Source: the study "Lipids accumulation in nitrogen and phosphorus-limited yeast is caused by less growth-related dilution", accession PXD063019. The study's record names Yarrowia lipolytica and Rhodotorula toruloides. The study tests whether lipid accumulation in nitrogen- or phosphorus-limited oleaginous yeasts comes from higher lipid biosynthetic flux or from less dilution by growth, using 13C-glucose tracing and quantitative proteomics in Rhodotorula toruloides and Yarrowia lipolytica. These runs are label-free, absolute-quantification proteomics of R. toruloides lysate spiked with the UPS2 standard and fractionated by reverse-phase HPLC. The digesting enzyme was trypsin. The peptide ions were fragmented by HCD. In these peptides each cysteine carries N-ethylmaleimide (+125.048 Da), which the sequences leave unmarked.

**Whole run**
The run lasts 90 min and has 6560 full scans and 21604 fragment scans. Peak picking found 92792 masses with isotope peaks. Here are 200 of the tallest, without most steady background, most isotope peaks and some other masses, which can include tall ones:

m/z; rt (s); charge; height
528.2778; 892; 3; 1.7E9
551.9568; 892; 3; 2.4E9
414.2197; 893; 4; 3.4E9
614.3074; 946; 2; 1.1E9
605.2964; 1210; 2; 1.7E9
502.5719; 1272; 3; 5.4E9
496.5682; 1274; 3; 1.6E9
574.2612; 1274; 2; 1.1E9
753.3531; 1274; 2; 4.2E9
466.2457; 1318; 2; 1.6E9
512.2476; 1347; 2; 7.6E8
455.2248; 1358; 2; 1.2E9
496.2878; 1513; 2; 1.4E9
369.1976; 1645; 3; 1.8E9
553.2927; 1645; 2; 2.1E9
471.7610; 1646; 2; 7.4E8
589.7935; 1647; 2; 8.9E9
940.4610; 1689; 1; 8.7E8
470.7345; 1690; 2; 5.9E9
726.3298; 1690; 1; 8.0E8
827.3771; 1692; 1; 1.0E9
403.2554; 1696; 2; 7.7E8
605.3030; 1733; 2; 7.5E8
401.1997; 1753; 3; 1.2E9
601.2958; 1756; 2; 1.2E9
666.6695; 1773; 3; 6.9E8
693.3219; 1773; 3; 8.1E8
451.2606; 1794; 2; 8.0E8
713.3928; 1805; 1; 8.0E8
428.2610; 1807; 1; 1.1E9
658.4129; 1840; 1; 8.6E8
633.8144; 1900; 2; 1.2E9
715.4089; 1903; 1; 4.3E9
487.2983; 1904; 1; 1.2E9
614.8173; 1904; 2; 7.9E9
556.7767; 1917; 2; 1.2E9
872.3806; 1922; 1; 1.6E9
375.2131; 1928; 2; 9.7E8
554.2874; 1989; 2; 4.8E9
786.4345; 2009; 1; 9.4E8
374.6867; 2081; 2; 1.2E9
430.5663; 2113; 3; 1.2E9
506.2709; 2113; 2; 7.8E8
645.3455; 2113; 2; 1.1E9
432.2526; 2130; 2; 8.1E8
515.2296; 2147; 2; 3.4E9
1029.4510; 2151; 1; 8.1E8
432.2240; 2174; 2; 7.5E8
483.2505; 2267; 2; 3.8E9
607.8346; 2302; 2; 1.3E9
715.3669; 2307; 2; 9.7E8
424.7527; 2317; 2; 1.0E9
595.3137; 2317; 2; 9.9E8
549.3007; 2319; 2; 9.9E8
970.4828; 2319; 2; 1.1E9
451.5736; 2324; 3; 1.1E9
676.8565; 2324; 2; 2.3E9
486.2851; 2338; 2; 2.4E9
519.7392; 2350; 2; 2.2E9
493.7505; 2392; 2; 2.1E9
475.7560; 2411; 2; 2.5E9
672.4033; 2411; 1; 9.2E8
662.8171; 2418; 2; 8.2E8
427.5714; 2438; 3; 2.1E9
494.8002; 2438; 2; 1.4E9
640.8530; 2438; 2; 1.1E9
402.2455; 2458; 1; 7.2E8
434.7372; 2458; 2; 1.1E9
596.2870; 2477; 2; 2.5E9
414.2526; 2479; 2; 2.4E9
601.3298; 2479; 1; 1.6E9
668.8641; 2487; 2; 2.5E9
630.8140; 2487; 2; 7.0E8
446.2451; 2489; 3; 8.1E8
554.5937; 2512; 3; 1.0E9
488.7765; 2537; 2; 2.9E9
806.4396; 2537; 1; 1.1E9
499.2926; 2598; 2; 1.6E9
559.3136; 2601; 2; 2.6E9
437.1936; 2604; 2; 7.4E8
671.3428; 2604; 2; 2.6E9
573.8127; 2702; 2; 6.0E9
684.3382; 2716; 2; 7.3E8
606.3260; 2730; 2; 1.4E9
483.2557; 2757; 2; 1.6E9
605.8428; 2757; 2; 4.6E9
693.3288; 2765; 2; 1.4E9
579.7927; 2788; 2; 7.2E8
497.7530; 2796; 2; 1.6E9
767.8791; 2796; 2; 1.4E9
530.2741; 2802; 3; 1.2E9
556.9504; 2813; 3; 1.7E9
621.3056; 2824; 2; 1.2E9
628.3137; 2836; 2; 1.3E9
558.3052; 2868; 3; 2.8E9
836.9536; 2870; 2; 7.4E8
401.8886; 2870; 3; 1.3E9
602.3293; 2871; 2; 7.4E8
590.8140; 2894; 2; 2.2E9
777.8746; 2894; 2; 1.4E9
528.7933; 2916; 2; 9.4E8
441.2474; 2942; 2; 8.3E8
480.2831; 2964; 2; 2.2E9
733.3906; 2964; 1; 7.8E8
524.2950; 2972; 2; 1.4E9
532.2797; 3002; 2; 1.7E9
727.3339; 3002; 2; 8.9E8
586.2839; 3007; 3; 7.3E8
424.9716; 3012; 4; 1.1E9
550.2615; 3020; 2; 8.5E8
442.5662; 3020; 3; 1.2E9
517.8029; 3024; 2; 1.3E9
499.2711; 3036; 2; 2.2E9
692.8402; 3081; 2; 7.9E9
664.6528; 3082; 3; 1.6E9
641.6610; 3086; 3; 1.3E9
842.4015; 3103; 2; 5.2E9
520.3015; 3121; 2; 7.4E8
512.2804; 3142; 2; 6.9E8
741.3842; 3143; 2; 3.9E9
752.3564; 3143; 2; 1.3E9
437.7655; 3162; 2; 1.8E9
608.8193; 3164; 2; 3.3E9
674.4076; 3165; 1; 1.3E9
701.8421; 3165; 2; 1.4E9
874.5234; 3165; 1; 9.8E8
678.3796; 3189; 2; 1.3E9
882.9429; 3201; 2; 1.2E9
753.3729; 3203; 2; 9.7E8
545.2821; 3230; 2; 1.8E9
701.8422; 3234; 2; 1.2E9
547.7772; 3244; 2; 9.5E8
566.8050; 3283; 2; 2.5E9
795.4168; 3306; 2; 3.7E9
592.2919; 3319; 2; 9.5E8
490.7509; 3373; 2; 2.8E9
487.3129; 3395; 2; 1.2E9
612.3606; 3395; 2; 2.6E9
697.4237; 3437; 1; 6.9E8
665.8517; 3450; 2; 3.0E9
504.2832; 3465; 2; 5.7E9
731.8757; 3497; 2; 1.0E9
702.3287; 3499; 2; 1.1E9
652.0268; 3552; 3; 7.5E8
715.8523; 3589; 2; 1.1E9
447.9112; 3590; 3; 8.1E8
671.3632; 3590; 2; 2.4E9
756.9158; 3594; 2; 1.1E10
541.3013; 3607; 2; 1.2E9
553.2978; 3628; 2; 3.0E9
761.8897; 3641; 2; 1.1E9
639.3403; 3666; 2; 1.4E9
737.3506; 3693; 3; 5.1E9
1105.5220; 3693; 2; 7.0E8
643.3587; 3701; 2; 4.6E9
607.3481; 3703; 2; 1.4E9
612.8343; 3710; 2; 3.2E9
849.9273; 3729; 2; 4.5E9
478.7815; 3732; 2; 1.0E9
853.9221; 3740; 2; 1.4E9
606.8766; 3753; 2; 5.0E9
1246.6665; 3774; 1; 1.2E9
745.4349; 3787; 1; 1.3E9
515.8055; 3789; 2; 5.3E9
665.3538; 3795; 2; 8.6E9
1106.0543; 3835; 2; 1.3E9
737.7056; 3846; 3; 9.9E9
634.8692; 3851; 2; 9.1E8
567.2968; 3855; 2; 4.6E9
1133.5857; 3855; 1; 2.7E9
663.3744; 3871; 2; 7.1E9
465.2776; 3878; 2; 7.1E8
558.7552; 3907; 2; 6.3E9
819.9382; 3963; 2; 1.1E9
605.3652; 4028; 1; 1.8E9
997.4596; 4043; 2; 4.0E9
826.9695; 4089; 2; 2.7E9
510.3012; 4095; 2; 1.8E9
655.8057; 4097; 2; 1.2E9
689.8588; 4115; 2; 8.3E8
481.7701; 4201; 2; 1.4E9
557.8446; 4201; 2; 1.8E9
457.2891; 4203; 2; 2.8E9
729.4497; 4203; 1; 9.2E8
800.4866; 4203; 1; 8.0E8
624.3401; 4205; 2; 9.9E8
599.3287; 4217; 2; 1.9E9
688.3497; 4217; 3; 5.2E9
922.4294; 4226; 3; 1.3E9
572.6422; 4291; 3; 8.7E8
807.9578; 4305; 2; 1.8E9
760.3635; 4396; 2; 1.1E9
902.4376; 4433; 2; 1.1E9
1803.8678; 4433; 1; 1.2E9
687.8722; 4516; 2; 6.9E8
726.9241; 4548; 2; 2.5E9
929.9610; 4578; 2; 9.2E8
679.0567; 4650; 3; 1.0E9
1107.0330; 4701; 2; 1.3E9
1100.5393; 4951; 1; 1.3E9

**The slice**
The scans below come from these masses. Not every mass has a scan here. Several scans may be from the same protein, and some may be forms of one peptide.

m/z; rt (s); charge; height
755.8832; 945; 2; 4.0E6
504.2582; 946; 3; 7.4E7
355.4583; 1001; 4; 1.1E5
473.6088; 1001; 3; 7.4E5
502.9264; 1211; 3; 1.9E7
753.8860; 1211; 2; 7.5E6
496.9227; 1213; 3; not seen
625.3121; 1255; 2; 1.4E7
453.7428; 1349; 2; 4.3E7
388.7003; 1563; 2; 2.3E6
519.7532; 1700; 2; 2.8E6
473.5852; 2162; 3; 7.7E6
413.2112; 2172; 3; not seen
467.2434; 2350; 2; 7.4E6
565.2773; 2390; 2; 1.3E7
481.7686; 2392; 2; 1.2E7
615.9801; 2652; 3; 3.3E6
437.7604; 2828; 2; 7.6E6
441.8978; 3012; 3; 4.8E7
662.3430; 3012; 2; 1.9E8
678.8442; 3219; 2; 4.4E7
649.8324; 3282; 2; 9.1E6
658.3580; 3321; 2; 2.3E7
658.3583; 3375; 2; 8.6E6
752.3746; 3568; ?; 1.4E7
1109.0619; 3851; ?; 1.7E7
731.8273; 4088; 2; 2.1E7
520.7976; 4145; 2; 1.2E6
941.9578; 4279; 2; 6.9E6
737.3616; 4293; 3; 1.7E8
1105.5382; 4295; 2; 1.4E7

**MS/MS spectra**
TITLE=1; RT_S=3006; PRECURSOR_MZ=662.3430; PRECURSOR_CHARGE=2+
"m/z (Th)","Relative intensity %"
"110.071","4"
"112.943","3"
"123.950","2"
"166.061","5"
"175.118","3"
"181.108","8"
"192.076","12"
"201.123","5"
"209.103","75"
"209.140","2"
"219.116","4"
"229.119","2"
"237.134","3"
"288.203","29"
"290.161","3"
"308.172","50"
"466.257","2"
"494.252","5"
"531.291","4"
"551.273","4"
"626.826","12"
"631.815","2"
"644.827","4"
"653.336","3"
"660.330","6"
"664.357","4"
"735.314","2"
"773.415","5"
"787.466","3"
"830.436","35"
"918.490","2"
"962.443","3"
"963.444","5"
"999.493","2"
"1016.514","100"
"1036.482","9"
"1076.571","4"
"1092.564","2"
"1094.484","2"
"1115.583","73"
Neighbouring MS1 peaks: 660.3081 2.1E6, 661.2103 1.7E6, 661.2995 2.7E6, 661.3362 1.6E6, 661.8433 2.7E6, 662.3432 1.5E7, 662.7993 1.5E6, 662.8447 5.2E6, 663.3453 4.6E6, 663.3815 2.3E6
Ion assignments: [(175.118, "y1"), (288.203, "y2"), (531.291, "y4"), (660.330, "y5"), (773.415, "y6"), (830.436, "y7"), (1016.514, "y8"), (1115.583, "y9"), (626.826, "y10^2"), (209.103, "b2"), (308.172, "b3"), (494.252, "b4"), (551.273, "b5"), (664.357, "b6"), (1036.482, "b9"), (999.493, "y8-17"), (290.161, "b3-18"), (181.108, "a2"), (466.257, "a4"), (653.336, "precursor-18^2"), (201.123, "internal DL-28"), (209.140, "internal HV-28"), (229.119, "internal DL"), (237.134, "internal HV"), (110.071, "H immonium")]
Potential peptides:
  AHVWGIEQDLR (prob. 0.99)
From: Uncharacterized protein (FGENESH: predicted gene_15.223, A0A0K3CUW2)

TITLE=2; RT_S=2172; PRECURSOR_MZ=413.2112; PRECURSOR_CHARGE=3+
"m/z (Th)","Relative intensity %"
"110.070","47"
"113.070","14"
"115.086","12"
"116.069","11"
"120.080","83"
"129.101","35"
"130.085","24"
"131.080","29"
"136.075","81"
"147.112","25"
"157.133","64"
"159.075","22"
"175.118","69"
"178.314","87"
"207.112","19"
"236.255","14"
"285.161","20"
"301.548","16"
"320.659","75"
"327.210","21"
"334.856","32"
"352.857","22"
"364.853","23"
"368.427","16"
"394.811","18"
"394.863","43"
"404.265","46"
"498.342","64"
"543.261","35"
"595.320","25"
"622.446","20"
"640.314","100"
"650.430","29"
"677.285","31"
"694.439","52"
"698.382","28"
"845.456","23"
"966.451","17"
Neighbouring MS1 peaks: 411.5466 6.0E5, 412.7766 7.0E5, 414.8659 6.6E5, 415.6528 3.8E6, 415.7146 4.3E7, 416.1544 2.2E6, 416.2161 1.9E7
Ion assignments: none
Potential peptides: unassigned

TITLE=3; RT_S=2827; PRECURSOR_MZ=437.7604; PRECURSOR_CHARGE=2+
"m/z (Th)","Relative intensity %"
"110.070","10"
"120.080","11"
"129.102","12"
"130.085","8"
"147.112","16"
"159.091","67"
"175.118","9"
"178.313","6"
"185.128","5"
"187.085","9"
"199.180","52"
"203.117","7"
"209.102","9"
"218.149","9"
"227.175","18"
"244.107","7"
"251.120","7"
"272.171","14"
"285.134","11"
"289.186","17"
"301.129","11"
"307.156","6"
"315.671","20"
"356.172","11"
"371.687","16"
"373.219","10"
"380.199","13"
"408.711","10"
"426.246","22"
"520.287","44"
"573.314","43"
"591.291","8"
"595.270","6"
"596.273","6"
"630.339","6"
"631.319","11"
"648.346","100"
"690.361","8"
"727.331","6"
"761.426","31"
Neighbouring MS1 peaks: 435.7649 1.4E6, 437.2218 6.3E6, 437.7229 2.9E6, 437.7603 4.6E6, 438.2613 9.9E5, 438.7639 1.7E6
Ion assignments: [(175.118, "y1"), (272.171, "y2"), (373.219, "y3"), (520.287, "y4"), (648.346, "y5"), (761.426, "y6"), (227.175, "b2"), (630.339, "y5-18"), (631.319, "y5-17"), (315.671, "y5-18^2"), (199.180, "a2"), (120.080, "F immonium")]
Potential peptides:
  ILQFTPR (prob. 0.50)
  LLQFTPR (prob. 0.50)
I/L variants: identical fragment masses.
From: RNA helicase (AAT19DRAFT_11595, A0A2S9ZW09)

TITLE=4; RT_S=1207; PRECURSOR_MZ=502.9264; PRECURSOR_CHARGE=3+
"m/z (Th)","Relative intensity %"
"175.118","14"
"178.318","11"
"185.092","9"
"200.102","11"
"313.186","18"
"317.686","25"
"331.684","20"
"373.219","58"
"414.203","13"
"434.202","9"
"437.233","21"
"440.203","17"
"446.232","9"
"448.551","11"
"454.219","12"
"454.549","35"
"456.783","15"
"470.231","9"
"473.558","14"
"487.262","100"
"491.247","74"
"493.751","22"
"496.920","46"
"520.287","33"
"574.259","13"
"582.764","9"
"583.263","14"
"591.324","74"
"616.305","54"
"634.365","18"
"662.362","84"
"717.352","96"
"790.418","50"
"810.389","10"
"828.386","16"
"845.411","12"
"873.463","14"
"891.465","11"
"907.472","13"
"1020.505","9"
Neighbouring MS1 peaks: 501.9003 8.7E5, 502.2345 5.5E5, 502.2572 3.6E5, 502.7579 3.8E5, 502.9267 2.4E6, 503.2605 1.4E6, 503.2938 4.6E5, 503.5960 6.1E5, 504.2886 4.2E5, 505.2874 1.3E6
Ion assignments: [(175.118, "y1"), (373.219, "y3"), (487.262, "y4"), (616.305, "y5"), (717.352, "y6"), (845.411, "y7"), (520.287, "b4"), (591.324, "b5"), (662.362, "b6"), (331.684, "b6^2"), (790.418, "b7"), (891.465, "b8"), (446.232, "b8^2"), (1020.505, "b9"), (470.231, "y4-17"), (828.386, "y7-17"), (414.203, "y7-18^2"), (873.463, "b8-18"), (437.233, "b8-18^2"), (634.365, "a6"), (496.920, "precursor-18^3"), (200.102, "internal AQ")]
Potential peptides:
  TRYVAAQTENPTR (prob. 0.99)
From: RNA helicase (AAT19DRAFT_11595, A0A2S9ZW09)

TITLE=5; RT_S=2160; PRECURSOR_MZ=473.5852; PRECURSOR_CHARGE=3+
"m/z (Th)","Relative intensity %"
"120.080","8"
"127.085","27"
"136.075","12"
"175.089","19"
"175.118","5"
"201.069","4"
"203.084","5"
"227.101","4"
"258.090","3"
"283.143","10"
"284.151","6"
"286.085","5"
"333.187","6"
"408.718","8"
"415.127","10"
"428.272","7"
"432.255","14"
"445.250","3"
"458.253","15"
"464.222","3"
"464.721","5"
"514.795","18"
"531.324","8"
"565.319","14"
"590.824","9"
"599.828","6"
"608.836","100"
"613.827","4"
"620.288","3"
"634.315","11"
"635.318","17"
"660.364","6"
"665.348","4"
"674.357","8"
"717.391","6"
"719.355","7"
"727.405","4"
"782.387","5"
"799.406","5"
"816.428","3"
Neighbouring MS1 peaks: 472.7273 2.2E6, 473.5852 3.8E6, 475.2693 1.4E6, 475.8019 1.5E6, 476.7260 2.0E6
Ion assignments: [(175.118, "y1"), (428.272, "y3"), (816.428, "y7"), (408.718, "y7^2"), (458.253, "y8^2"), (514.795, "y9^2"), (565.319, "y10^2"), (608.836, "y11^2"), (674.357, "y12^2"), (203.084, "b2"), (799.406, "y7-17"), (599.828, "y11-18^2"), (665.348, "y12-18^2"), (175.089, "a2")]
Potential peptides:
  AMSTLVTTADRPR (prob. 0.99)
From: RNA helicase (AAT19DRAFT_11595, A0A2S9ZW09)

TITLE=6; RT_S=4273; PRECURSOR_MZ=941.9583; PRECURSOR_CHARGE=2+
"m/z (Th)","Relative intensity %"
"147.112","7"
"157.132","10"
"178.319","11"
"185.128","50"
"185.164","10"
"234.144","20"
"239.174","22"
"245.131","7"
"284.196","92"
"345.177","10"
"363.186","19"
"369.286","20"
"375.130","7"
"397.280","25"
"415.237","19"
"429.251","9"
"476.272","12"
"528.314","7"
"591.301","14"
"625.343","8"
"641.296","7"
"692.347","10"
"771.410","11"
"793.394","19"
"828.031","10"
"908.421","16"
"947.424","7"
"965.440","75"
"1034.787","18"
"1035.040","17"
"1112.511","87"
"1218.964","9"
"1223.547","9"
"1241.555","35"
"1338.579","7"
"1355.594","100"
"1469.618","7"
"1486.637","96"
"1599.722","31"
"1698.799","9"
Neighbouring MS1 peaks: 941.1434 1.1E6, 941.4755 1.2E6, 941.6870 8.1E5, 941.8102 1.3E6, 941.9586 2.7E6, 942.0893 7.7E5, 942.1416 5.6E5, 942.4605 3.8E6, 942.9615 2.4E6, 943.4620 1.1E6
Ion assignments: [(147.112, "y1"), (234.144, "y2"), (363.186, "y3"), (476.272, "y4"), (591.301, "y5"), (692.347, "y6"), (793.394, "y7"), (908.421, "y8"), (965.440, "y9"), (1112.511, "y10"), (1241.555, "y11"), (1355.594, "y12"), (1486.637, "y13"), (1599.722, "y14"), (1698.799, "y15"), (185.128, "b2"), (284.196, "b3"), (397.280, "b4"), (528.314, "b5"), (771.410, "b7"), (345.177, "y3-18"), (947.424, "y9-18"), (1223.547, "y11-18"), (1338.579, "y12-17"), (1469.618, "y13-17"), (625.343, "b6-17"), (157.132, "a2"), (369.286, "a4"), (245.131, "internal IM"), (375.130, "internal MNE"), (415.237, "internal AVIM")]
Potential peptides:
  IAVIMNEFGDTTDIESK (prob. 0.99)
From: BY PROTMAP: gi|472581425|gb|EMS19164.1| COBW domain containing protein 2 [Rhodosporidium toruloides NP11] gi|647395387|emb|CDR36760.1| RHTO0S02e06502g1_1 [Rhodosporidium toruloides] (FGENESH: predicted gene_8.292, A0A0K3CN17)

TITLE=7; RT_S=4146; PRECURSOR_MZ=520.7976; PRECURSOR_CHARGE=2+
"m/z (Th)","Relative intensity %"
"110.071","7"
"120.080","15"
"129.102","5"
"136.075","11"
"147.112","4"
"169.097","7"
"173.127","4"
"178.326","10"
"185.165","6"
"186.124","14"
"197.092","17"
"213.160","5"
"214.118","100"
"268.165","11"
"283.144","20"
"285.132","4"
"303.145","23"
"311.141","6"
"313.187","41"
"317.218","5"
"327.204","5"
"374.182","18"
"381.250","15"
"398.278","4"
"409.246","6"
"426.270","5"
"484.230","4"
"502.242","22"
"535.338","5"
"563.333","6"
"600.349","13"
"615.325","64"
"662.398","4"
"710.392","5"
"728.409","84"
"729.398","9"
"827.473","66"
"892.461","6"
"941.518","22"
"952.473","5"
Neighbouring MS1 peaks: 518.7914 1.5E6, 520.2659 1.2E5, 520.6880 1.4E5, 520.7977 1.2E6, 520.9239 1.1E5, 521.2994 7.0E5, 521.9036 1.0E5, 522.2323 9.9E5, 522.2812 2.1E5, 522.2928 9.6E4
Ion assignments: [(303.145, "y2"), (374.182, "y3"), (502.242, "y4"), (615.325, "y5"), (728.409, "y6"), (827.473, "y7"), (941.518, "y8"), (214.118, "b2"), (313.187, "b3"), (426.270, "b4"), (285.132, "y2-18"), (484.230, "y4-18"), (197.092, "b2-17"), (409.246, "b4-17"), (186.124, "a2"), (398.278, "a4"), (185.165, "internal VL-28"), (213.160, "internal VL"), (327.204, "internal NVL"), (110.071, "H immonium"), (120.080, "F immonium")]
Potential peptides:
  VNVLLQAHF (prob. 0.99)
From: RNA helicase (AAT19DRAFT_11595, A0A2S9ZW09)

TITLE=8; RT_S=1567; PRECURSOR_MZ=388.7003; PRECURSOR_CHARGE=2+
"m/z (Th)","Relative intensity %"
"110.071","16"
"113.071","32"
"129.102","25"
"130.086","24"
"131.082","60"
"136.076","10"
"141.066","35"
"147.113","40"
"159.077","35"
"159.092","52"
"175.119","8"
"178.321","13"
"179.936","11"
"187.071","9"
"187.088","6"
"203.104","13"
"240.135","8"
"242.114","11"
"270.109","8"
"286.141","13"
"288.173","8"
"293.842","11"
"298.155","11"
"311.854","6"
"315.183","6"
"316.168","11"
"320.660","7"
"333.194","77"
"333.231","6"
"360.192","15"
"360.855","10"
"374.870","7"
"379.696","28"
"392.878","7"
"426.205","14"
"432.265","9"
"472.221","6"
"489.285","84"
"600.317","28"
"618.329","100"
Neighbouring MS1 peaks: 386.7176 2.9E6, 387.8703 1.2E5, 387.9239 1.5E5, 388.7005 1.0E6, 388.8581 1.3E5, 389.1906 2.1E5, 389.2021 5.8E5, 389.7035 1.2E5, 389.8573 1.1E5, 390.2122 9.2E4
Ion assignments: [(147.113, "y1"), (333.194, "y2"), (432.265, "y3"), (489.285, "y4"), (618.329, "y5"), (360.192, "y6^2"), (159.077, "b2"), (129.102, "y1-18"), (130.086, "y1-17"), (315.183, "y2-18"), (316.168, "y2-17"), (600.317, "y5-18"), (141.066, "b2-18"), (270.109, "b3-18"), (426.205, "b5-18"), (131.082, "a2"), (379.696, "precursor-18^2"), (187.071, "internal EG"), (286.141, "internal EGV"), (472.221, "internal EGVW"), (159.092, "W immonium")]
Potential peptides:
  GTEGVWK (prob. 0.95)
From: BY PROTMAP: gi|647402285|emb|CDR48567.1| RHTO0S18e02960g1_1 [Rhodosporidium toruloides] (FGENESH: predicted gene_4.17, A0A0K3CCW3)

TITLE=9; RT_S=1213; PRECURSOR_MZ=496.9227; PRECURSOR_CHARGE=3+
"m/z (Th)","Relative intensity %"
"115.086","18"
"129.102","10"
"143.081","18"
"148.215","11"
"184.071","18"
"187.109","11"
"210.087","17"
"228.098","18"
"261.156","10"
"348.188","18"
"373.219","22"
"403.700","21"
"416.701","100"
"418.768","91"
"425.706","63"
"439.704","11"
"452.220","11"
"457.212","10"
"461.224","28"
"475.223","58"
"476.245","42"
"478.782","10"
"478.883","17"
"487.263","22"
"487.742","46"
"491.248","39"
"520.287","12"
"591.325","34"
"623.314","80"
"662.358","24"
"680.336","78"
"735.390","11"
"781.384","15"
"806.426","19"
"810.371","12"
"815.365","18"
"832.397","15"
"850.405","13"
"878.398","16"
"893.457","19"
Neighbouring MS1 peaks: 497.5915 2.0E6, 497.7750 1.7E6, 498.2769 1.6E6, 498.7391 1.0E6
Ion assignments: [(373.219, "y3"), (487.263, "y4"), (520.287, "b4"), (591.325, "b5"), (662.358, "b6"), (810.371, "y7-17"), (491.248, "precursor-17^3")]
Potential peptides:
  TRYVAAQT[Dehydrated]ENPTR (prob. 0.25)
  TRYVAAQTE[Dehydrated]NPTR (prob. 0.10)
Too few site-determining ions to place the modification firmly.
From: RNA helicase (AAT19DRAFT_11595, A0A2S9ZW09), if the peptide is right

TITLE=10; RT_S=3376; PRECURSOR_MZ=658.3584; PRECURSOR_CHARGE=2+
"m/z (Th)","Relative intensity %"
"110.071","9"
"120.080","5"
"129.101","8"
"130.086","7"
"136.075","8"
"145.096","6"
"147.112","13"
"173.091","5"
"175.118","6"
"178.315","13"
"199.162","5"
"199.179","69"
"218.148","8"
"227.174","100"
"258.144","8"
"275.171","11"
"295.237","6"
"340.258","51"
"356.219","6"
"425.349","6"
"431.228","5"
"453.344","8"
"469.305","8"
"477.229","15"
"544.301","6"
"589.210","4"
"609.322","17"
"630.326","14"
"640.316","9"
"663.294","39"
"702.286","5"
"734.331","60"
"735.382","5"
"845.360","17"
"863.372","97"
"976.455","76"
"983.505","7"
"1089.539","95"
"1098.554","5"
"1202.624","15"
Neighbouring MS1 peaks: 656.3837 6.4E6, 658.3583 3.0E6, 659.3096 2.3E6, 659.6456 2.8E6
Ion assignments: [(147.112, "y1"), (275.171, "y2"), (477.229, "y4"), (663.294, "y6"), (734.331, "y7"), (863.372, "y8"), (976.455, "y9"), (1089.539, "y10"), (1202.624, "y11"), (227.174, "b2"), (340.258, "b3"), (453.344, "b4"), (129.101, "y1-18"), (130.086, "y1-17"), (258.144, "y2-17"), (845.360, "y8-18"), (199.179, "a2"), (425.349, "a4"), (356.219, "internal LIE")]
Potential peptides:
  ILLIEAGESDQK (prob. 0.99)
From: BY PROTMAP: gi|647402285|emb|CDR48567.1| RHTO0S18e02960g1_1 [Rhodosporidium toruloides] (FGENESH: predicted gene_4.17, A0A0K3CCW3)

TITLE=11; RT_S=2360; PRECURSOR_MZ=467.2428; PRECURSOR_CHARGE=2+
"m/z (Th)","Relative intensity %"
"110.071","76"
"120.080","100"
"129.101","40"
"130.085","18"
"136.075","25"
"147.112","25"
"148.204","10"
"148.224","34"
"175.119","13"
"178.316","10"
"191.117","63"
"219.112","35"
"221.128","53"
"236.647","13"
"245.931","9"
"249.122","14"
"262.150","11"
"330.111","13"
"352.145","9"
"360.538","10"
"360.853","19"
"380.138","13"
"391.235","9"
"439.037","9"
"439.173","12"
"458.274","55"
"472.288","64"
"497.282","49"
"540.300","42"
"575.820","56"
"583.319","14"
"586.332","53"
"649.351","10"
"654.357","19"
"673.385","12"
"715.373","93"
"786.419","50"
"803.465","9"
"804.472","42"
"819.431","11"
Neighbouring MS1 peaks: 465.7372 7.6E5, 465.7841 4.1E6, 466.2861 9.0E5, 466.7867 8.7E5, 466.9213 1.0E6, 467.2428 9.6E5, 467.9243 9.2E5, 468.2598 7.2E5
Ion assignments: [(175.119, "y1"), (262.150, "y2"), (472.288, "y4"), (236.647, "y4^2"), (586.332, "y5"), (715.373, "y6"), (786.419, "y7"), (219.112, "b2"), (191.117, "a2"), (120.080, "F immonium")]
Potential peptides:
  FAENPLSR (prob. 0.99)
From: mitochondrial intermediate peptidase (AAT19DRAFT_10738, A0A2S9ZZK0)

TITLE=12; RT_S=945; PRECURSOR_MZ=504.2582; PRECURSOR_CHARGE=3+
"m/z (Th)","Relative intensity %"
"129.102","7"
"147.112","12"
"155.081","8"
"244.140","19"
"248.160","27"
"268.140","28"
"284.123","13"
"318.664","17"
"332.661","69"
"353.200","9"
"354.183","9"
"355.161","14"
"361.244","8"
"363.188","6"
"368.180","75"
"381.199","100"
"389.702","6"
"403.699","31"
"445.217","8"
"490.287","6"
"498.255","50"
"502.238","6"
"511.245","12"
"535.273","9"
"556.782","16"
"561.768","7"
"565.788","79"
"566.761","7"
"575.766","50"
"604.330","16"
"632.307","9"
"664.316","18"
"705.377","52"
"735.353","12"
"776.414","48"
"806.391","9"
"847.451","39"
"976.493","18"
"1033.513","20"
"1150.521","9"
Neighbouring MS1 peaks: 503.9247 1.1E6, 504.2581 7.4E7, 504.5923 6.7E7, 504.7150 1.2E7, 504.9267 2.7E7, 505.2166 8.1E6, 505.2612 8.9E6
Ion assignments: [(147.112, "y1"), (248.160, "y2"), (361.244, "y3"), (490.287, "y4"), (604.330, "y5"), (705.377, "y6"), (776.414, "y7"), (847.451, "y8"), (976.493, "y9"), (1033.513, "y10"), (565.788, "y11^2"), (244.140, "b2"), (381.199, "b3"), (535.273, "b5"), (268.140, "b5^2"), (664.316, "b6"), (332.661, "b6^2"), (735.353, "b7"), (368.180, "b7^2"), (806.391, "b8"), (403.699, "b8^2"), (511.245, "b10^2"), (1150.521, "b11"), (575.766, "b11^2"), (632.307, "b12^2"), (129.102, "y1-18"), (556.782, "y11-18^2"), (363.188, "b3-18"), (445.217, "b9-18^2"), (502.238, "b10-18^2"), (566.761, "b11-18^2"), (353.200, "a3"), (498.255, "precursor-18^3"), (155.081, "internal PG"), (284.123, "internal PGE"), (355.161, "internal PGEA")]
Potential peptides:
  SRHPGEAATNEITK (prob. 0.99)
From: BY PROTMAP: gi|647402285|emb|CDR48567.1| RHTO0S18e02960g1_1 [Rhodosporidium toruloides] (FGENESH: predicted gene_4.17, A0A0K3CCW3)

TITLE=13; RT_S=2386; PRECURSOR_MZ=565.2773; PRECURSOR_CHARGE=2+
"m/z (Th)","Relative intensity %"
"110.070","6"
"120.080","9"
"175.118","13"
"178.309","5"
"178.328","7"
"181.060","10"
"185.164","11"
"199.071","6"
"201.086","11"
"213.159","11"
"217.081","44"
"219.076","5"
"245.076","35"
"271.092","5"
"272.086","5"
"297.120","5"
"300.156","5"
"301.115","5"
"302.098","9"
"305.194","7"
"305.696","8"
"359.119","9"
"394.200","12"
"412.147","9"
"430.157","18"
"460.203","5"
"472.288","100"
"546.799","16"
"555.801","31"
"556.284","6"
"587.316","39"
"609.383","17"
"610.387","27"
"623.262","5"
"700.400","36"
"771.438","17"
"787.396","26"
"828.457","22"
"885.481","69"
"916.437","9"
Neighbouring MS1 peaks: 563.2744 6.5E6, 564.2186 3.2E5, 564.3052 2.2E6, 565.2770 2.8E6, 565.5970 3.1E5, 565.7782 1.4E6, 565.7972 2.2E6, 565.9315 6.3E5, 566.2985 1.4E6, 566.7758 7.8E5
Ion assignments: [(175.118, "y1"), (472.288, "y4"), (587.316, "y5"), (700.400, "y6"), (771.438, "y7"), (828.457, "y8"), (885.481, "y9"), (245.076, "b2"), (302.098, "b3"), (359.119, "b4"), (430.157, "b5"), (412.147, "b5-18"), (217.081, "a2"), (300.156, "internal AID")]
Potential peptides:
  DEGGAIDPSLR (prob. 0.99)
From: BY PROTMAP: gi|647402285|emb|CDR48567.1| RHTO0S18e02960g1_1 [Rhodosporidium toruloides] (FGENESH: predicted gene_4.17, A0A0K3CCW3)

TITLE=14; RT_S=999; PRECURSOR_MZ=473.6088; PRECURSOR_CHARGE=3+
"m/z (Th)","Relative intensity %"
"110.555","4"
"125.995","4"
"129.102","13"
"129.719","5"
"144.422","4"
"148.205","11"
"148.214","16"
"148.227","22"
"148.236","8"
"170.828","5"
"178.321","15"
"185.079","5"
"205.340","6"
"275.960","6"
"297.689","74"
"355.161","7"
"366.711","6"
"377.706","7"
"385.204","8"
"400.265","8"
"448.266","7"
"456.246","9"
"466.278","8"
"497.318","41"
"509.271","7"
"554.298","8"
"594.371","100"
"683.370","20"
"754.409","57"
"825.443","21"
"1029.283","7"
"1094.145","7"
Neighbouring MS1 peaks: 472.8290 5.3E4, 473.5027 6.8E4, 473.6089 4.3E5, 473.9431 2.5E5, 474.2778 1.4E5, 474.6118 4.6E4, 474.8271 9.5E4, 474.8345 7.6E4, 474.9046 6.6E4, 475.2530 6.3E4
Ion assignments: [(400.265, "y3"), (594.371, "y5"), (297.689, "y5^2"), (683.370, "b7"), (754.409, "b8"), (377.706, "b8^2"), (825.443, "b9"), (129.102, "y1-18"), (355.161, "internal PGEA"), (448.266, "internal PPPR")]
Potential peptides:
  GTLKPGEAAPPPRK (prob. 0.90)
From: RNA helicase (AAT19DRAFT_11595, A0A2S9ZW09)

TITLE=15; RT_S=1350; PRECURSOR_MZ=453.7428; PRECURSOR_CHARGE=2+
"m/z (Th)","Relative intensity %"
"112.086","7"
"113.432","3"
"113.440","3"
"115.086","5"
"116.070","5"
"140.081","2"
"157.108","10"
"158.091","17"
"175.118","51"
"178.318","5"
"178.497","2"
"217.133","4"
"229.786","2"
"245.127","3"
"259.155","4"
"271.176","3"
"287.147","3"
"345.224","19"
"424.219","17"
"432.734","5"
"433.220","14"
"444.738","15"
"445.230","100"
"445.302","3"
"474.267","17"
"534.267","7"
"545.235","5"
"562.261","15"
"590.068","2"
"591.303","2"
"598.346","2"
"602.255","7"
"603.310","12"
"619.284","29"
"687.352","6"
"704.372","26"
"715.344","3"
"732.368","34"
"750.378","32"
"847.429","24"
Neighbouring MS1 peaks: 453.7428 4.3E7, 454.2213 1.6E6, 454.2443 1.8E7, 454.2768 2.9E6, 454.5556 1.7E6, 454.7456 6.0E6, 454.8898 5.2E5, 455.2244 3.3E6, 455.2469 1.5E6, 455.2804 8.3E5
Ion assignments: [(175.118, "y1"), (345.224, "y3"), (474.267, "y4"), (603.310, "y5"), (750.378, "y6"), (433.220, "b3"), (562.261, "b4"), (619.284, "b5"), (732.368, "b6"), (157.108, "y1-18"), (158.091, "y1-17"), (271.176, "y2-17"), (287.147, "b2-17"), (545.235, "b4-17"), (602.255, "b5-17"), (715.344, "b6-17"), (534.267, "a4"), (704.372, "a6"), (444.738, "precursor-18^2"), (445.230, "precursor-17^2"), (112.086, "R-17 immonium")]
Potential peptides:
  RFEEGLR (prob. 0.99)
From: BY PROTMAP: gi|472581425|gb|EMS19164.1| COBW domain containing protein 2 [Rhodosporidium toruloides NP11] gi|647395387|emb|CDR36760.1| RHTO0S02e06502g1_1 [Rhodosporidium toruloides] (FGENESH: predicted gene_8.292, A0A0K3CN17)

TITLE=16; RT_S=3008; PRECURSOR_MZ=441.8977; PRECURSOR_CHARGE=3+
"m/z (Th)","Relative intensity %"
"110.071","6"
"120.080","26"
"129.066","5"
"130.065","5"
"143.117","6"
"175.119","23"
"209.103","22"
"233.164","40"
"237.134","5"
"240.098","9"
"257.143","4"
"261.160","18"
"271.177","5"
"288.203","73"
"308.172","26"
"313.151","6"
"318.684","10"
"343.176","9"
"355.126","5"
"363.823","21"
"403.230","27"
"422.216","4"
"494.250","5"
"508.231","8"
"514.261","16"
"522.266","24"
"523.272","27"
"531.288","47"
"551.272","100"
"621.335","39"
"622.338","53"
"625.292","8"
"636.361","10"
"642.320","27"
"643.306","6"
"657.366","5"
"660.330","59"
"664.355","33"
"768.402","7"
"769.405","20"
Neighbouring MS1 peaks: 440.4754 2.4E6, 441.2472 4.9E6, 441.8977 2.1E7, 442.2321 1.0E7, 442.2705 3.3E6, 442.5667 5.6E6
The same neutral mass as scan 1, in a different charge state and at about the same time. The peaks in common include that scan's b3, b4, b5, b6, y1, y2, y4 and y5.
Ion assignments: [(175.119, "y1"), (288.203, "y2"), (403.230, "y3"), (531.288, "y4"), (660.330, "y5"), (209.103, "b2"), (308.172, "b3"), (494.250, "b4"), (551.272, "b5"), (664.355, "b6"), (271.177, "y2-17"), (514.261, "y4-17"), (257.143, "y4-18^2"), (642.320, "y5-18"), (643.306, "y5-17"), (636.361, "a6"), (237.134, "internal HV"), (343.176, "internal VWG"), (110.071, "H immonium")]
Potential peptides:
  AHVWGIEQDLR (prob. 0.99)
From: Uncharacterized protein (FGENESH: predicted gene_15.223, A0A0K3CUW2)

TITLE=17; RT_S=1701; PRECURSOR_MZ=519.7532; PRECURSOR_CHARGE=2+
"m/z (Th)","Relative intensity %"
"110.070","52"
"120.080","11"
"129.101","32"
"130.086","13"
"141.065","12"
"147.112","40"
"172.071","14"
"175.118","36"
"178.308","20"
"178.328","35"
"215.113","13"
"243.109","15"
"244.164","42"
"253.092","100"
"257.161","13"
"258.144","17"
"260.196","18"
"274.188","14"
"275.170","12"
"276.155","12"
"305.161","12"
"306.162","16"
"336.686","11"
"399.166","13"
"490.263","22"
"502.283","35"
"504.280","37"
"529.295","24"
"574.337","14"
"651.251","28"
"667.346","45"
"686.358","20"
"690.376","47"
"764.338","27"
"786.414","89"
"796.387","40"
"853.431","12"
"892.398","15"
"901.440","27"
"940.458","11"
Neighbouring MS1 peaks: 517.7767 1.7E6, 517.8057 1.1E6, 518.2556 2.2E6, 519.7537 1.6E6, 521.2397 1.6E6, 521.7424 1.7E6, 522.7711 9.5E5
Ion assignments: [(147.112, "y1"), (275.170, "y2"), (574.337, "y4"), (786.414, "y6"), (901.440, "y7"), (253.092, "b2"), (651.251, "b5"), (764.338, "b6"), (892.398, "b7"), (129.101, "y1-18"), (130.086, "y1-17"), (257.161, "y2-18"), (258.144, "y2-17"), (399.166, "internal PDW"), (110.070, "H immonium")]
Potential peptides:
  HDPDWIQK (prob. 0.99)
From: CUE domain-containing protein (FGENESH: predicted gene_9.241, A0A0K3CH42)

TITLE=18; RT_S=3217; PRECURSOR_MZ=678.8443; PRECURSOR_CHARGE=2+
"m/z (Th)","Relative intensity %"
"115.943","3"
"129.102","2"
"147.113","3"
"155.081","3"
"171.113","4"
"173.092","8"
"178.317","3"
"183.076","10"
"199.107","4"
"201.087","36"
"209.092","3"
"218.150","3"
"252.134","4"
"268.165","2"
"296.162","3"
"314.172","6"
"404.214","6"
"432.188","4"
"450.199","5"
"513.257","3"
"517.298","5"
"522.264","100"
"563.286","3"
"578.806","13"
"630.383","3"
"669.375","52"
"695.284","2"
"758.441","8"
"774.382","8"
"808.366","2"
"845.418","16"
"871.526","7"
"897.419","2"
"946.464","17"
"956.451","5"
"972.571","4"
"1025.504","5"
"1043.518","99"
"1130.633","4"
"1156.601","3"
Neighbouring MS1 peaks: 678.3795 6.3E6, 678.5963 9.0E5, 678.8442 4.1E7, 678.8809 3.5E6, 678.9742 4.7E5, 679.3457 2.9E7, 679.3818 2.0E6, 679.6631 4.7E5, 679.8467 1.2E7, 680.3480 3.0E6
Ion assignments: [(147.113, "y1"), (218.150, "y2"), (774.382, "y6"), (845.418, "y7"), (946.464, "y8"), (1043.518, "y9"), (522.264, "y9^2"), (1156.601, "y10"), (578.806, "y10^2"), (201.087, "b2"), (314.172, "b3"), (129.102, "y1-18"), (1025.504, "y9-18"), (513.257, "y9-18^2"), (183.076, "b2-18"), (296.162, "b3-18"), (173.092, "a2"), (171.113, "internal PT-28"), (199.107, "internal PT")]
Potential peptides:
  EALPTACNTLAK (prob. 0.99)
From: RHTO0S07e02498g1_1 (RHTO0S_07e02498g, A0A061AYB0)
Another precursor seems to contribute: QPASTIQILGAEK, charge 2, m/z 678.38; its peaks: y4 404.214, y5 517.298, y6 630.383, y7 758.441, y8 871.526, y9 972.571, y11 1130.633

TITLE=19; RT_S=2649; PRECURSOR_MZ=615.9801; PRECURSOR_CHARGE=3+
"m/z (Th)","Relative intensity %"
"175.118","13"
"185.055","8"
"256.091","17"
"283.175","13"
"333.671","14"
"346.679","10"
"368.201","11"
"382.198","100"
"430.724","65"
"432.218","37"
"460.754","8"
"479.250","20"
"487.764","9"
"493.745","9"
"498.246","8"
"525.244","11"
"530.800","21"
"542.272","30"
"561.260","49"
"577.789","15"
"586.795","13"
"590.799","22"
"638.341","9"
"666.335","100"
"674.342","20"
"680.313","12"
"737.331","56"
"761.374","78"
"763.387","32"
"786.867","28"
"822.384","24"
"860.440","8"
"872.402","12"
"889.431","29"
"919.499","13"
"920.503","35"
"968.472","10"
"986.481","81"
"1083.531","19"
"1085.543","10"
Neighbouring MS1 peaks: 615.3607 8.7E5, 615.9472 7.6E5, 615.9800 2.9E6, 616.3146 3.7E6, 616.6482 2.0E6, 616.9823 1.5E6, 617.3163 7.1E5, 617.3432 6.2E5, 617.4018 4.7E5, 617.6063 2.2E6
Ion assignments: [(175.118, "y1"), (432.218, "y4"), (561.260, "y5"), (674.342, "y6"), (761.374, "y7"), (889.431, "y8"), (986.481, "y9"), (493.745, "y9^2"), (1083.531, "y10"), (542.272, "y10^2"), (590.799, "y11^2"), (498.246, "b3"), (666.335, "b5"), (333.671, "b5^2"), (763.387, "b6"), (382.198, "b6^2"), (860.440, "b7"), (430.724, "b7^2"), (479.250, "b8^2"), (1085.543, "b9"), (586.795, "b10^2"), (872.402, "y8-17"), (968.472, "y9-18"), (577.789, "b10-18^2"), (638.341, "a5")]
Potential peptides:
  LCRPAPPPQSLEGAER (prob. 0.99)
From: mitochondrial intermediate peptidase (AAT19DRAFT_10738, A0A2S9ZZK0)

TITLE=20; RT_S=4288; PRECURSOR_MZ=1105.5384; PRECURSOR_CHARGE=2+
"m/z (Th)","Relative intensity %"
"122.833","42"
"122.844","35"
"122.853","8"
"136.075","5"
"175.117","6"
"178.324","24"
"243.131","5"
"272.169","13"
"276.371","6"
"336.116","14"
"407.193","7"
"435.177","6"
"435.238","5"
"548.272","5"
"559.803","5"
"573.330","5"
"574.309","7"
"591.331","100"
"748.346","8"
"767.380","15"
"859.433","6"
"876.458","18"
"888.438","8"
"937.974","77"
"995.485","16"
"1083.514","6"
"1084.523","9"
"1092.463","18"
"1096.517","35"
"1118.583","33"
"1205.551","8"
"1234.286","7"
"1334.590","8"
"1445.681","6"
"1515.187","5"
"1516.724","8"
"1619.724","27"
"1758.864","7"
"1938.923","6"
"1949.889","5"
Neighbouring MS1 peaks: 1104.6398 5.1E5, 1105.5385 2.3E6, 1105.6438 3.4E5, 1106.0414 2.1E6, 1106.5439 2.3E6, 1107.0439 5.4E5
Ion assignments: [(175.117, "y1"), (272.169, "y2"), (591.331, "y4"), (876.458, "y7"), (1118.583, "y9"), (559.803, "y9^2"), (767.380, "y13^2"), (888.438, "y15^2"), (937.974, "y16^2"), (995.485, "y17^2"), (336.116, "b3"), (435.177, "b4"), (548.272, "b5"), (748.346, "b7"), (1092.463, "b10"), (1205.551, "b11"), (1334.590, "b12"), (1619.724, "b15"), (574.309, "y4-17"), (859.433, "y7-17"), (1445.681, "y12-17"), (1516.724, "y13-17"), (1758.864, "y15-17"), (1096.517, "precursor-18^2"), (243.131, "internal LE"), (136.075, "Y immonium")]
Potential peptides:
  YGDVLEATQDLEGLDYRPR (prob. 0.99)
From: RNA helicase (AAT19DRAFT_11595, A0A2S9ZW09)

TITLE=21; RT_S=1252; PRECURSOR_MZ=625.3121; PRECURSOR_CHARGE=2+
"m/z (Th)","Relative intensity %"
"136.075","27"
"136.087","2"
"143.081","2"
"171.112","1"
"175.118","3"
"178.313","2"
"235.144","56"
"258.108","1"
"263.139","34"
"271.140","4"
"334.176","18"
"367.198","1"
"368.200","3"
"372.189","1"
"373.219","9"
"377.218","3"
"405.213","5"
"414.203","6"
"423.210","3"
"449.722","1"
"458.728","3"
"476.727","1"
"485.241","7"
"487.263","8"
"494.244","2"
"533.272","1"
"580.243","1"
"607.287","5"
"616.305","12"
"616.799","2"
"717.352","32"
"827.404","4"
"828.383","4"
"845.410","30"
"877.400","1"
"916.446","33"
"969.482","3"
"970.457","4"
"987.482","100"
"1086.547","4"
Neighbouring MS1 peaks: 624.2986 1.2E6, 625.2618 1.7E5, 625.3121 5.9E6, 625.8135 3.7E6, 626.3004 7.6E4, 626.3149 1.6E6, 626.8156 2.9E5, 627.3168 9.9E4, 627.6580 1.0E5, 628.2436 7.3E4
Against scan 4, this peptide measures about 257.15 Da lighter. The peaks in common include scan 4's y1, y3, y4, y5, y6 and y7. Moved by the same mass: scan 4's b4 to 263.139 (b2 here), b5 to 334.176 (b3 here), b6 to 405.213 (b4 here), b7 to 533.272 (b5 here).
Ion assignments: [(175.118, "y1"), (373.219, "y3"), (487.263, "y4"), (616.305, "y5"), (717.352, "y6"), (845.410, "y7"), (423.210, "y7^2"), (916.446, "y8"), (458.728, "y8^2"), (987.482, "y9"), (494.244, "y9^2"), (1086.547, "y10"), (263.139, "b2"), (334.176, "b3"), (405.213, "b4"), (533.272, "b5"), (877.400, "b8"), (827.404, "y7-18"), (828.383, "y7-17"), (414.203, "y7-18^2"), (449.722, "y8-18^2"), (969.482, "y9-18"), (970.457, "y9-17"), (485.241, "y9-18^2"), (235.144, "a2"), (377.218, "a4"), (616.799, "precursor-17^2"), (143.081, "internal AA"), (171.112, "internal VA"), (271.140, "internal AAQ"), (372.189, "internal AAQT"), (136.075, "Y immonium")]
Potential peptides:
  YVAAQTENPTR (prob. 0.99)
From: RNA helicase (AAT19DRAFT_11595, A0A2S9ZW09)

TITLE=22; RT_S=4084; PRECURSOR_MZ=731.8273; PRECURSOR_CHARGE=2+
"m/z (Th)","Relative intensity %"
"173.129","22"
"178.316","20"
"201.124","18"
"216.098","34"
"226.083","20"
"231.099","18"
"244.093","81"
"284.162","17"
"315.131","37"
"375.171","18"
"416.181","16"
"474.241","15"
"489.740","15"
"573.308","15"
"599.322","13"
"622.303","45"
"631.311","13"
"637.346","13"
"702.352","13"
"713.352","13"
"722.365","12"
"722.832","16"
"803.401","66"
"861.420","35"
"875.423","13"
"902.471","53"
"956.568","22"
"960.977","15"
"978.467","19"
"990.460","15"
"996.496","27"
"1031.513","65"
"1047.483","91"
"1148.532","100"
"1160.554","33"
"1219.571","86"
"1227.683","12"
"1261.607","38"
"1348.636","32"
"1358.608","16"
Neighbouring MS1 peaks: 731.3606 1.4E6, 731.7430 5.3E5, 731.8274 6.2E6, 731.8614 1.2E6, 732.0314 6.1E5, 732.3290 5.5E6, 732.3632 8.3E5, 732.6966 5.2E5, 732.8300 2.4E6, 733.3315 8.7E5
Ion assignments: [(599.322, "y5"), (861.420, "y7"), (990.460, "y8"), (1047.483, "y9"), (1148.532, "y10"), (1219.571, "y11"), (244.093, "b2"), (315.131, "b3"), (416.181, "b4"), (226.083, "b2-18"), (216.098, "a2"), (722.832, "precursor-18^2")]
Potential peptides:
  NEATGEFDFSAFK (prob. 0.99)
From: RNA helicase (AAT19DRAFT_11595, A0A2S9ZW09)
Another precursor seems to contribute: LSTEEVTEVVCK, charge 2, m/z 731.36; its peaks: b2 201.124, y2 375.171, y3 474.241, y4 573.308, y5 702.352, y6 803.401, y7 902.471, y8 1031.513, y9 1160.554, y10 1261.607, y11 1348.636

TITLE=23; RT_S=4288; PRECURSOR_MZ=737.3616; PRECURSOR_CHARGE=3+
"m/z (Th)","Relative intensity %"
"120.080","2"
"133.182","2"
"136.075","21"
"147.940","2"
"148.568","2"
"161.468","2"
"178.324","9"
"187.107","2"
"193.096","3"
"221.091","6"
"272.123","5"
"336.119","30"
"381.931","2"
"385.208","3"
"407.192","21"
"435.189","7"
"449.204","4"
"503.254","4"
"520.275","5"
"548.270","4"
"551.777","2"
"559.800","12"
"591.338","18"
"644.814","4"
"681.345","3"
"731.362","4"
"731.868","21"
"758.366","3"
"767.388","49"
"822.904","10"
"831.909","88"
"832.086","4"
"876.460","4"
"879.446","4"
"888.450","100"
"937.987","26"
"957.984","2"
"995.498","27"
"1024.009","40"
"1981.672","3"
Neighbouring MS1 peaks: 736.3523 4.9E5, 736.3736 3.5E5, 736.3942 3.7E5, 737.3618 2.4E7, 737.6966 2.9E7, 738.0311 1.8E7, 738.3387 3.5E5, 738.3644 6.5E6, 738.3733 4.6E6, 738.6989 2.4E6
Same neutral mass as scan 20, in a different charge state and at about the same time. Shared peaks include scan 20's b5, y4, y7, y9^2, y13^2, y15^2, y16^2 and y17^2.
Ion assignments: [(591.338, "y4"), (876.460, "y7"), (503.254, "y8^2"), (559.800, "y9^2"), (681.345, "y11^2"), (731.868, "y12^2"), (767.388, "y13^2"), (831.909, "y14^2"), (888.450, "y15^2"), (937.987, "y16^2"), (995.498, "y17^2"), (1024.009, "y18^2"), (221.091, "b2"), (336.119, "b3"), (435.189, "b4"), (548.270, "b5"), (822.904, "y14-18^2"), (879.446, "y15-18^2"), (193.096, "a2"), (407.192, "a4"), (520.275, "a5"), (731.362, "precursor-18^3"), (272.123, "internal GDV"), (385.208, "internal GDVL"), (449.204, "internal GLDY"), (136.075, "Y immonium")]
Potential peptides:
  YGDVLEATQDLEGLDYRPR (prob. 0.99)
From: RNA helicase (AAT19DRAFT_11595, A0A2S9ZW09)

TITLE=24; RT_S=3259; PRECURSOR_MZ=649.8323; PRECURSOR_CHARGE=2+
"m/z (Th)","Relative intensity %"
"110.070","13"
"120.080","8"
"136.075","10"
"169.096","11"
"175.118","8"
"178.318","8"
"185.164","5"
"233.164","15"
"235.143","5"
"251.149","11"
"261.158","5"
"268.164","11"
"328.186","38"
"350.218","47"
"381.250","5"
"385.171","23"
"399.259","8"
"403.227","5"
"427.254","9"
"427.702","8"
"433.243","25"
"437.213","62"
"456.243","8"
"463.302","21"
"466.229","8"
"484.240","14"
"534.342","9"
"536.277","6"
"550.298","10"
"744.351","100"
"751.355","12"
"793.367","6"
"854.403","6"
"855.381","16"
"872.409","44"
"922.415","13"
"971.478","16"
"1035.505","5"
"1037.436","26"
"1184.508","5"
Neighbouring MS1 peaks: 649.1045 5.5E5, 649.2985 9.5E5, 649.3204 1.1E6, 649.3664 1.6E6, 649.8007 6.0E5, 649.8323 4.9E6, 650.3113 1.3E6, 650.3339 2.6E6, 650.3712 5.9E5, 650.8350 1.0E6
Ion assignments: [(175.118, "y1"), (403.227, "y3"), (744.351, "y6"), (872.409, "y7"), (971.478, "y8"), (328.186, "b3"), (427.254, "b4"), (854.403, "y7-18"), (855.381, "y7-17"), (427.702, "y7-18^2"), (399.259, "a4"), (456.243, "internal DLVQ")]
Potential peptides:
  VDLVQPEDLDR (prob. 0.99)
From: BY PROTMAP: gi|472581425|gb|EMS19164.1| COBW domain containing protein 2 [Rhodosporidium toruloides NP11] gi|647395387|emb|CDR36760.1| RHTO0S02e06502g1_1 [Rhodosporidium toruloides] (FGENESH: predicted gene_8.292, A0A0K3CN17)

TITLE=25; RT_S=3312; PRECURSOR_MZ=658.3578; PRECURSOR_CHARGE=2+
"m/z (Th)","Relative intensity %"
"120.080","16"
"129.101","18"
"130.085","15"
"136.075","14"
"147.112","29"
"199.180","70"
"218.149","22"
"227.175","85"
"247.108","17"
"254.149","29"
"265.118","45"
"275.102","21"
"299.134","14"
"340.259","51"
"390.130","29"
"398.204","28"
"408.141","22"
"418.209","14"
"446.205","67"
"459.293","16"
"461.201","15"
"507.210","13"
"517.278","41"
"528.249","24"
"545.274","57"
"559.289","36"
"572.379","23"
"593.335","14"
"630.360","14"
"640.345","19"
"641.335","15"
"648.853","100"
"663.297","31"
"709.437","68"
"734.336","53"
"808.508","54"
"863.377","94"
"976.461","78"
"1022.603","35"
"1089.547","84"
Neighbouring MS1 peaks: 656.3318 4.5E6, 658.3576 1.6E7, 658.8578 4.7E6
The same precursor as scan 10. The peaks in common include that scan's b2, b3, y1, y6, y7, y8, y9 and y10.
Ion assignments: [(147.112, "y1"), (663.297, "y6"), (734.336, "y7"), (863.377, "y8"), (976.461, "y9"), (1089.547, "y10"), (545.274, "y10^2"), (227.175, "b2"), (340.259, "b3"), (129.101, "y1-18"), (130.085, "y1-17"), (199.180, "a2")]
Potential peptides:
  ILLIEAGESDQK (prob. 0.99)
From: BY PROTMAP: gi|647402285|emb|CDR48567.1| RHTO0S18e02960g1_1 [Rhodosporidium toruloides] (FGENESH: predicted gene_4.17, A0A0K3CCW3)

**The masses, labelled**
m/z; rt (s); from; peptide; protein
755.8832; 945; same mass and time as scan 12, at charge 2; SRHPGEAATNEITK; BY PROTMAP: gi|647402285|emb|CDR48567.1| RHTO0S18e02960g1_1 [Rhodosporidium toruloides] (A0A0K3CCW3)
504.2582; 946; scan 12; SRHPGEAATNEITK; BY PROTMAP: gi|647402285|emb|CDR48567.1| RHTO0S18e02960g1_1 [Rhodosporidium toruloides] (A0A0K3CCW3)
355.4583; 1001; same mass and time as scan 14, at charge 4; GTLKPGEAAPPPRK; RNA helicase (A0A2S9ZW09)
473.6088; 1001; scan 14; GTLKPGEAAPPPRK; RNA helicase (A0A2S9ZW09)
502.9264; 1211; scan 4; TRYVAAQTENPTR; RNA helicase (A0A2S9ZW09)
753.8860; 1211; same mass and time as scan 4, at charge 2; TRYVAAQTENPTR; RNA helicase (A0A2S9ZW09)
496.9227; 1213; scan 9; TRYVAAQT[Dehydrated]ENPTR (only a guess); RNA helicase (A0A2S9ZW09), if the peptide is right
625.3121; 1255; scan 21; YVAAQTENPTR; RNA helicase (A0A2S9ZW09)
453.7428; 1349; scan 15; RFEEGLR; BY PROTMAP: gi|472581425|gb|EMS19164.1| COBW domain containing protein 2 [Rhodosporidium toruloides NP11] gi|647395387|emb|CDR36760.1| RHTO0S02e06502g1_1 [Rhodosporidium toruloides] (A0A0K3CN17)
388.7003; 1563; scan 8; GTEGVWK; BY PROTMAP: gi|647402285|emb|CDR48567.1| RHTO0S18e02960g1_1 [Rhodosporidium toruloides] (A0A0K3CCW3)
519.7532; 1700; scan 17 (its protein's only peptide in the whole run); HDPDWIQK; CUE domain-containing protein (A0A0K3CH42) (rests on one peptide)
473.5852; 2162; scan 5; AMSTLVTTADRPR; RNA helicase (A0A2S9ZW09)
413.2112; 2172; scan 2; not assigned; -
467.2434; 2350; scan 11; FAENPLSR; mitochondrial intermediate peptidase (A0A2S9ZZK0)
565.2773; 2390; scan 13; DEGGAIDPSLR; BY PROTMAP: gi|647402285|emb|CDR48567.1| RHTO0S18e02960g1_1 [Rhodosporidium toruloides] (A0A0K3CCW3)
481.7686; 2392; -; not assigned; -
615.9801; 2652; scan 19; LCRPAPPPQSLEGAER; mitochondrial intermediate peptidase (A0A2S9ZZK0)
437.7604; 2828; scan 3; ILQFTPR (I or L uncertain); RNA helicase (A0A2S9ZW09)
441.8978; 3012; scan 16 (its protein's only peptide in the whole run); AHVWGIEQDLR; Uncharacterized protein (A0A0K3CUW2) (rests on one peptide)
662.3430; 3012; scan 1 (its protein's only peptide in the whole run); AHVWGIEQDLR; Uncharacterized protein (A0A0K3CUW2) (rests on one peptide)
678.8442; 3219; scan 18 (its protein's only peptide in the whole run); EALPTACNTLAK; RHTO0S07e02498g1_1 (A0A061AYB0) (rests on one peptide)
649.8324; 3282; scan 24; VDLVQPEDLDR; BY PROTMAP: gi|472581425|gb|EMS19164.1| COBW domain containing protein 2 [Rhodosporidium toruloides NP11] gi|647395387|emb|CDR36760.1| RHTO0S02e06502g1_1 [Rhodosporidium toruloides] (A0A0K3CN17)
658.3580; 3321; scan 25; ILLIEAGESDQK; BY PROTMAP: gi|647402285|emb|CDR48567.1| RHTO0S18e02960g1_1 [Rhodosporidium toruloides] (A0A0K3CCW3)
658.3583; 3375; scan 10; ILLIEAGESDQK; BY PROTMAP: gi|647402285|emb|CDR48567.1| RHTO0S18e02960g1_1 [Rhodosporidium toruloides] (A0A0K3CCW3)
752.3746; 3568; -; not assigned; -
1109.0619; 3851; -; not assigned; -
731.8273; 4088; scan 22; NEATGEFDFSAFK; RNA helicase (A0A2S9ZW09)
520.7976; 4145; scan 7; VNVLLQAHF; RNA helicase (A0A2S9ZW09)
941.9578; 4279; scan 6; IAVIMNEFGDTTDIESK; BY PROTMAP: gi|472581425|gb|EMS19164.1| COBW domain containing protein 2 [Rhodosporidium toruloides NP11] gi|647395387|emb|CDR36760.1| RHTO0S02e06502g1_1 [Rhodosporidium toruloides] (A0A0K3CN17)
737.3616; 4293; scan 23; YGDVLEATQDLEGLDYRPR; RNA helicase (A0A2S9ZW09)
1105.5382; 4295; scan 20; YGDVLEATQDLEGLDYRPR; RNA helicase (A0A2S9ZW09)

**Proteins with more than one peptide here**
- Scans 3, 4, 5, 7, 14, 20, 21, 22 and 23: 8 peptides of RNA helicase (AAT19DRAFT_11595, A0A2S9ZW09). These scans cover residues 15-27, 97-115, 437-450, 568-580, 1517-1529, 1939-1947 and 2043-2049 of its 2195 residues. Scan 9 may belong here too.
- Scans 6, 15 and 24: 3 peptides of BY PROTMAP: gi|472581425|gb|EMS19164.1| COBW domain containing protein 2 [Rhodosporidium toruloides NP11] gi|647395387|emb|CDR36760.1| RHTO0S02e06502g1_1 [Rhodosporidium toruloides] (FGENESH: predicted gene_8.292, A0A0K3CN17). These scans cover residues 61-77, 196-206 and 400-406 of its 428 residues.
- Scans 8, 10, 12, 13 and 25: 4 peptides of BY PROTMAP: gi|647402285|emb|CDR48567.1| RHTO0S18e02960g1_1 [Rhodosporidium toruloides] (FGENESH: predicted gene_4.17, A0A0K3CCW3). These scans cover residues 83-94, 196-216 and 570-580 of its 630 residues.
- Scans 11 and 19: 2 peptides of mitochondrial intermediate peptidase (AAT19DRAFT_10738, A0A2S9ZZK0). These scans cover residues 108-123 and 775-782 of its 833 residues.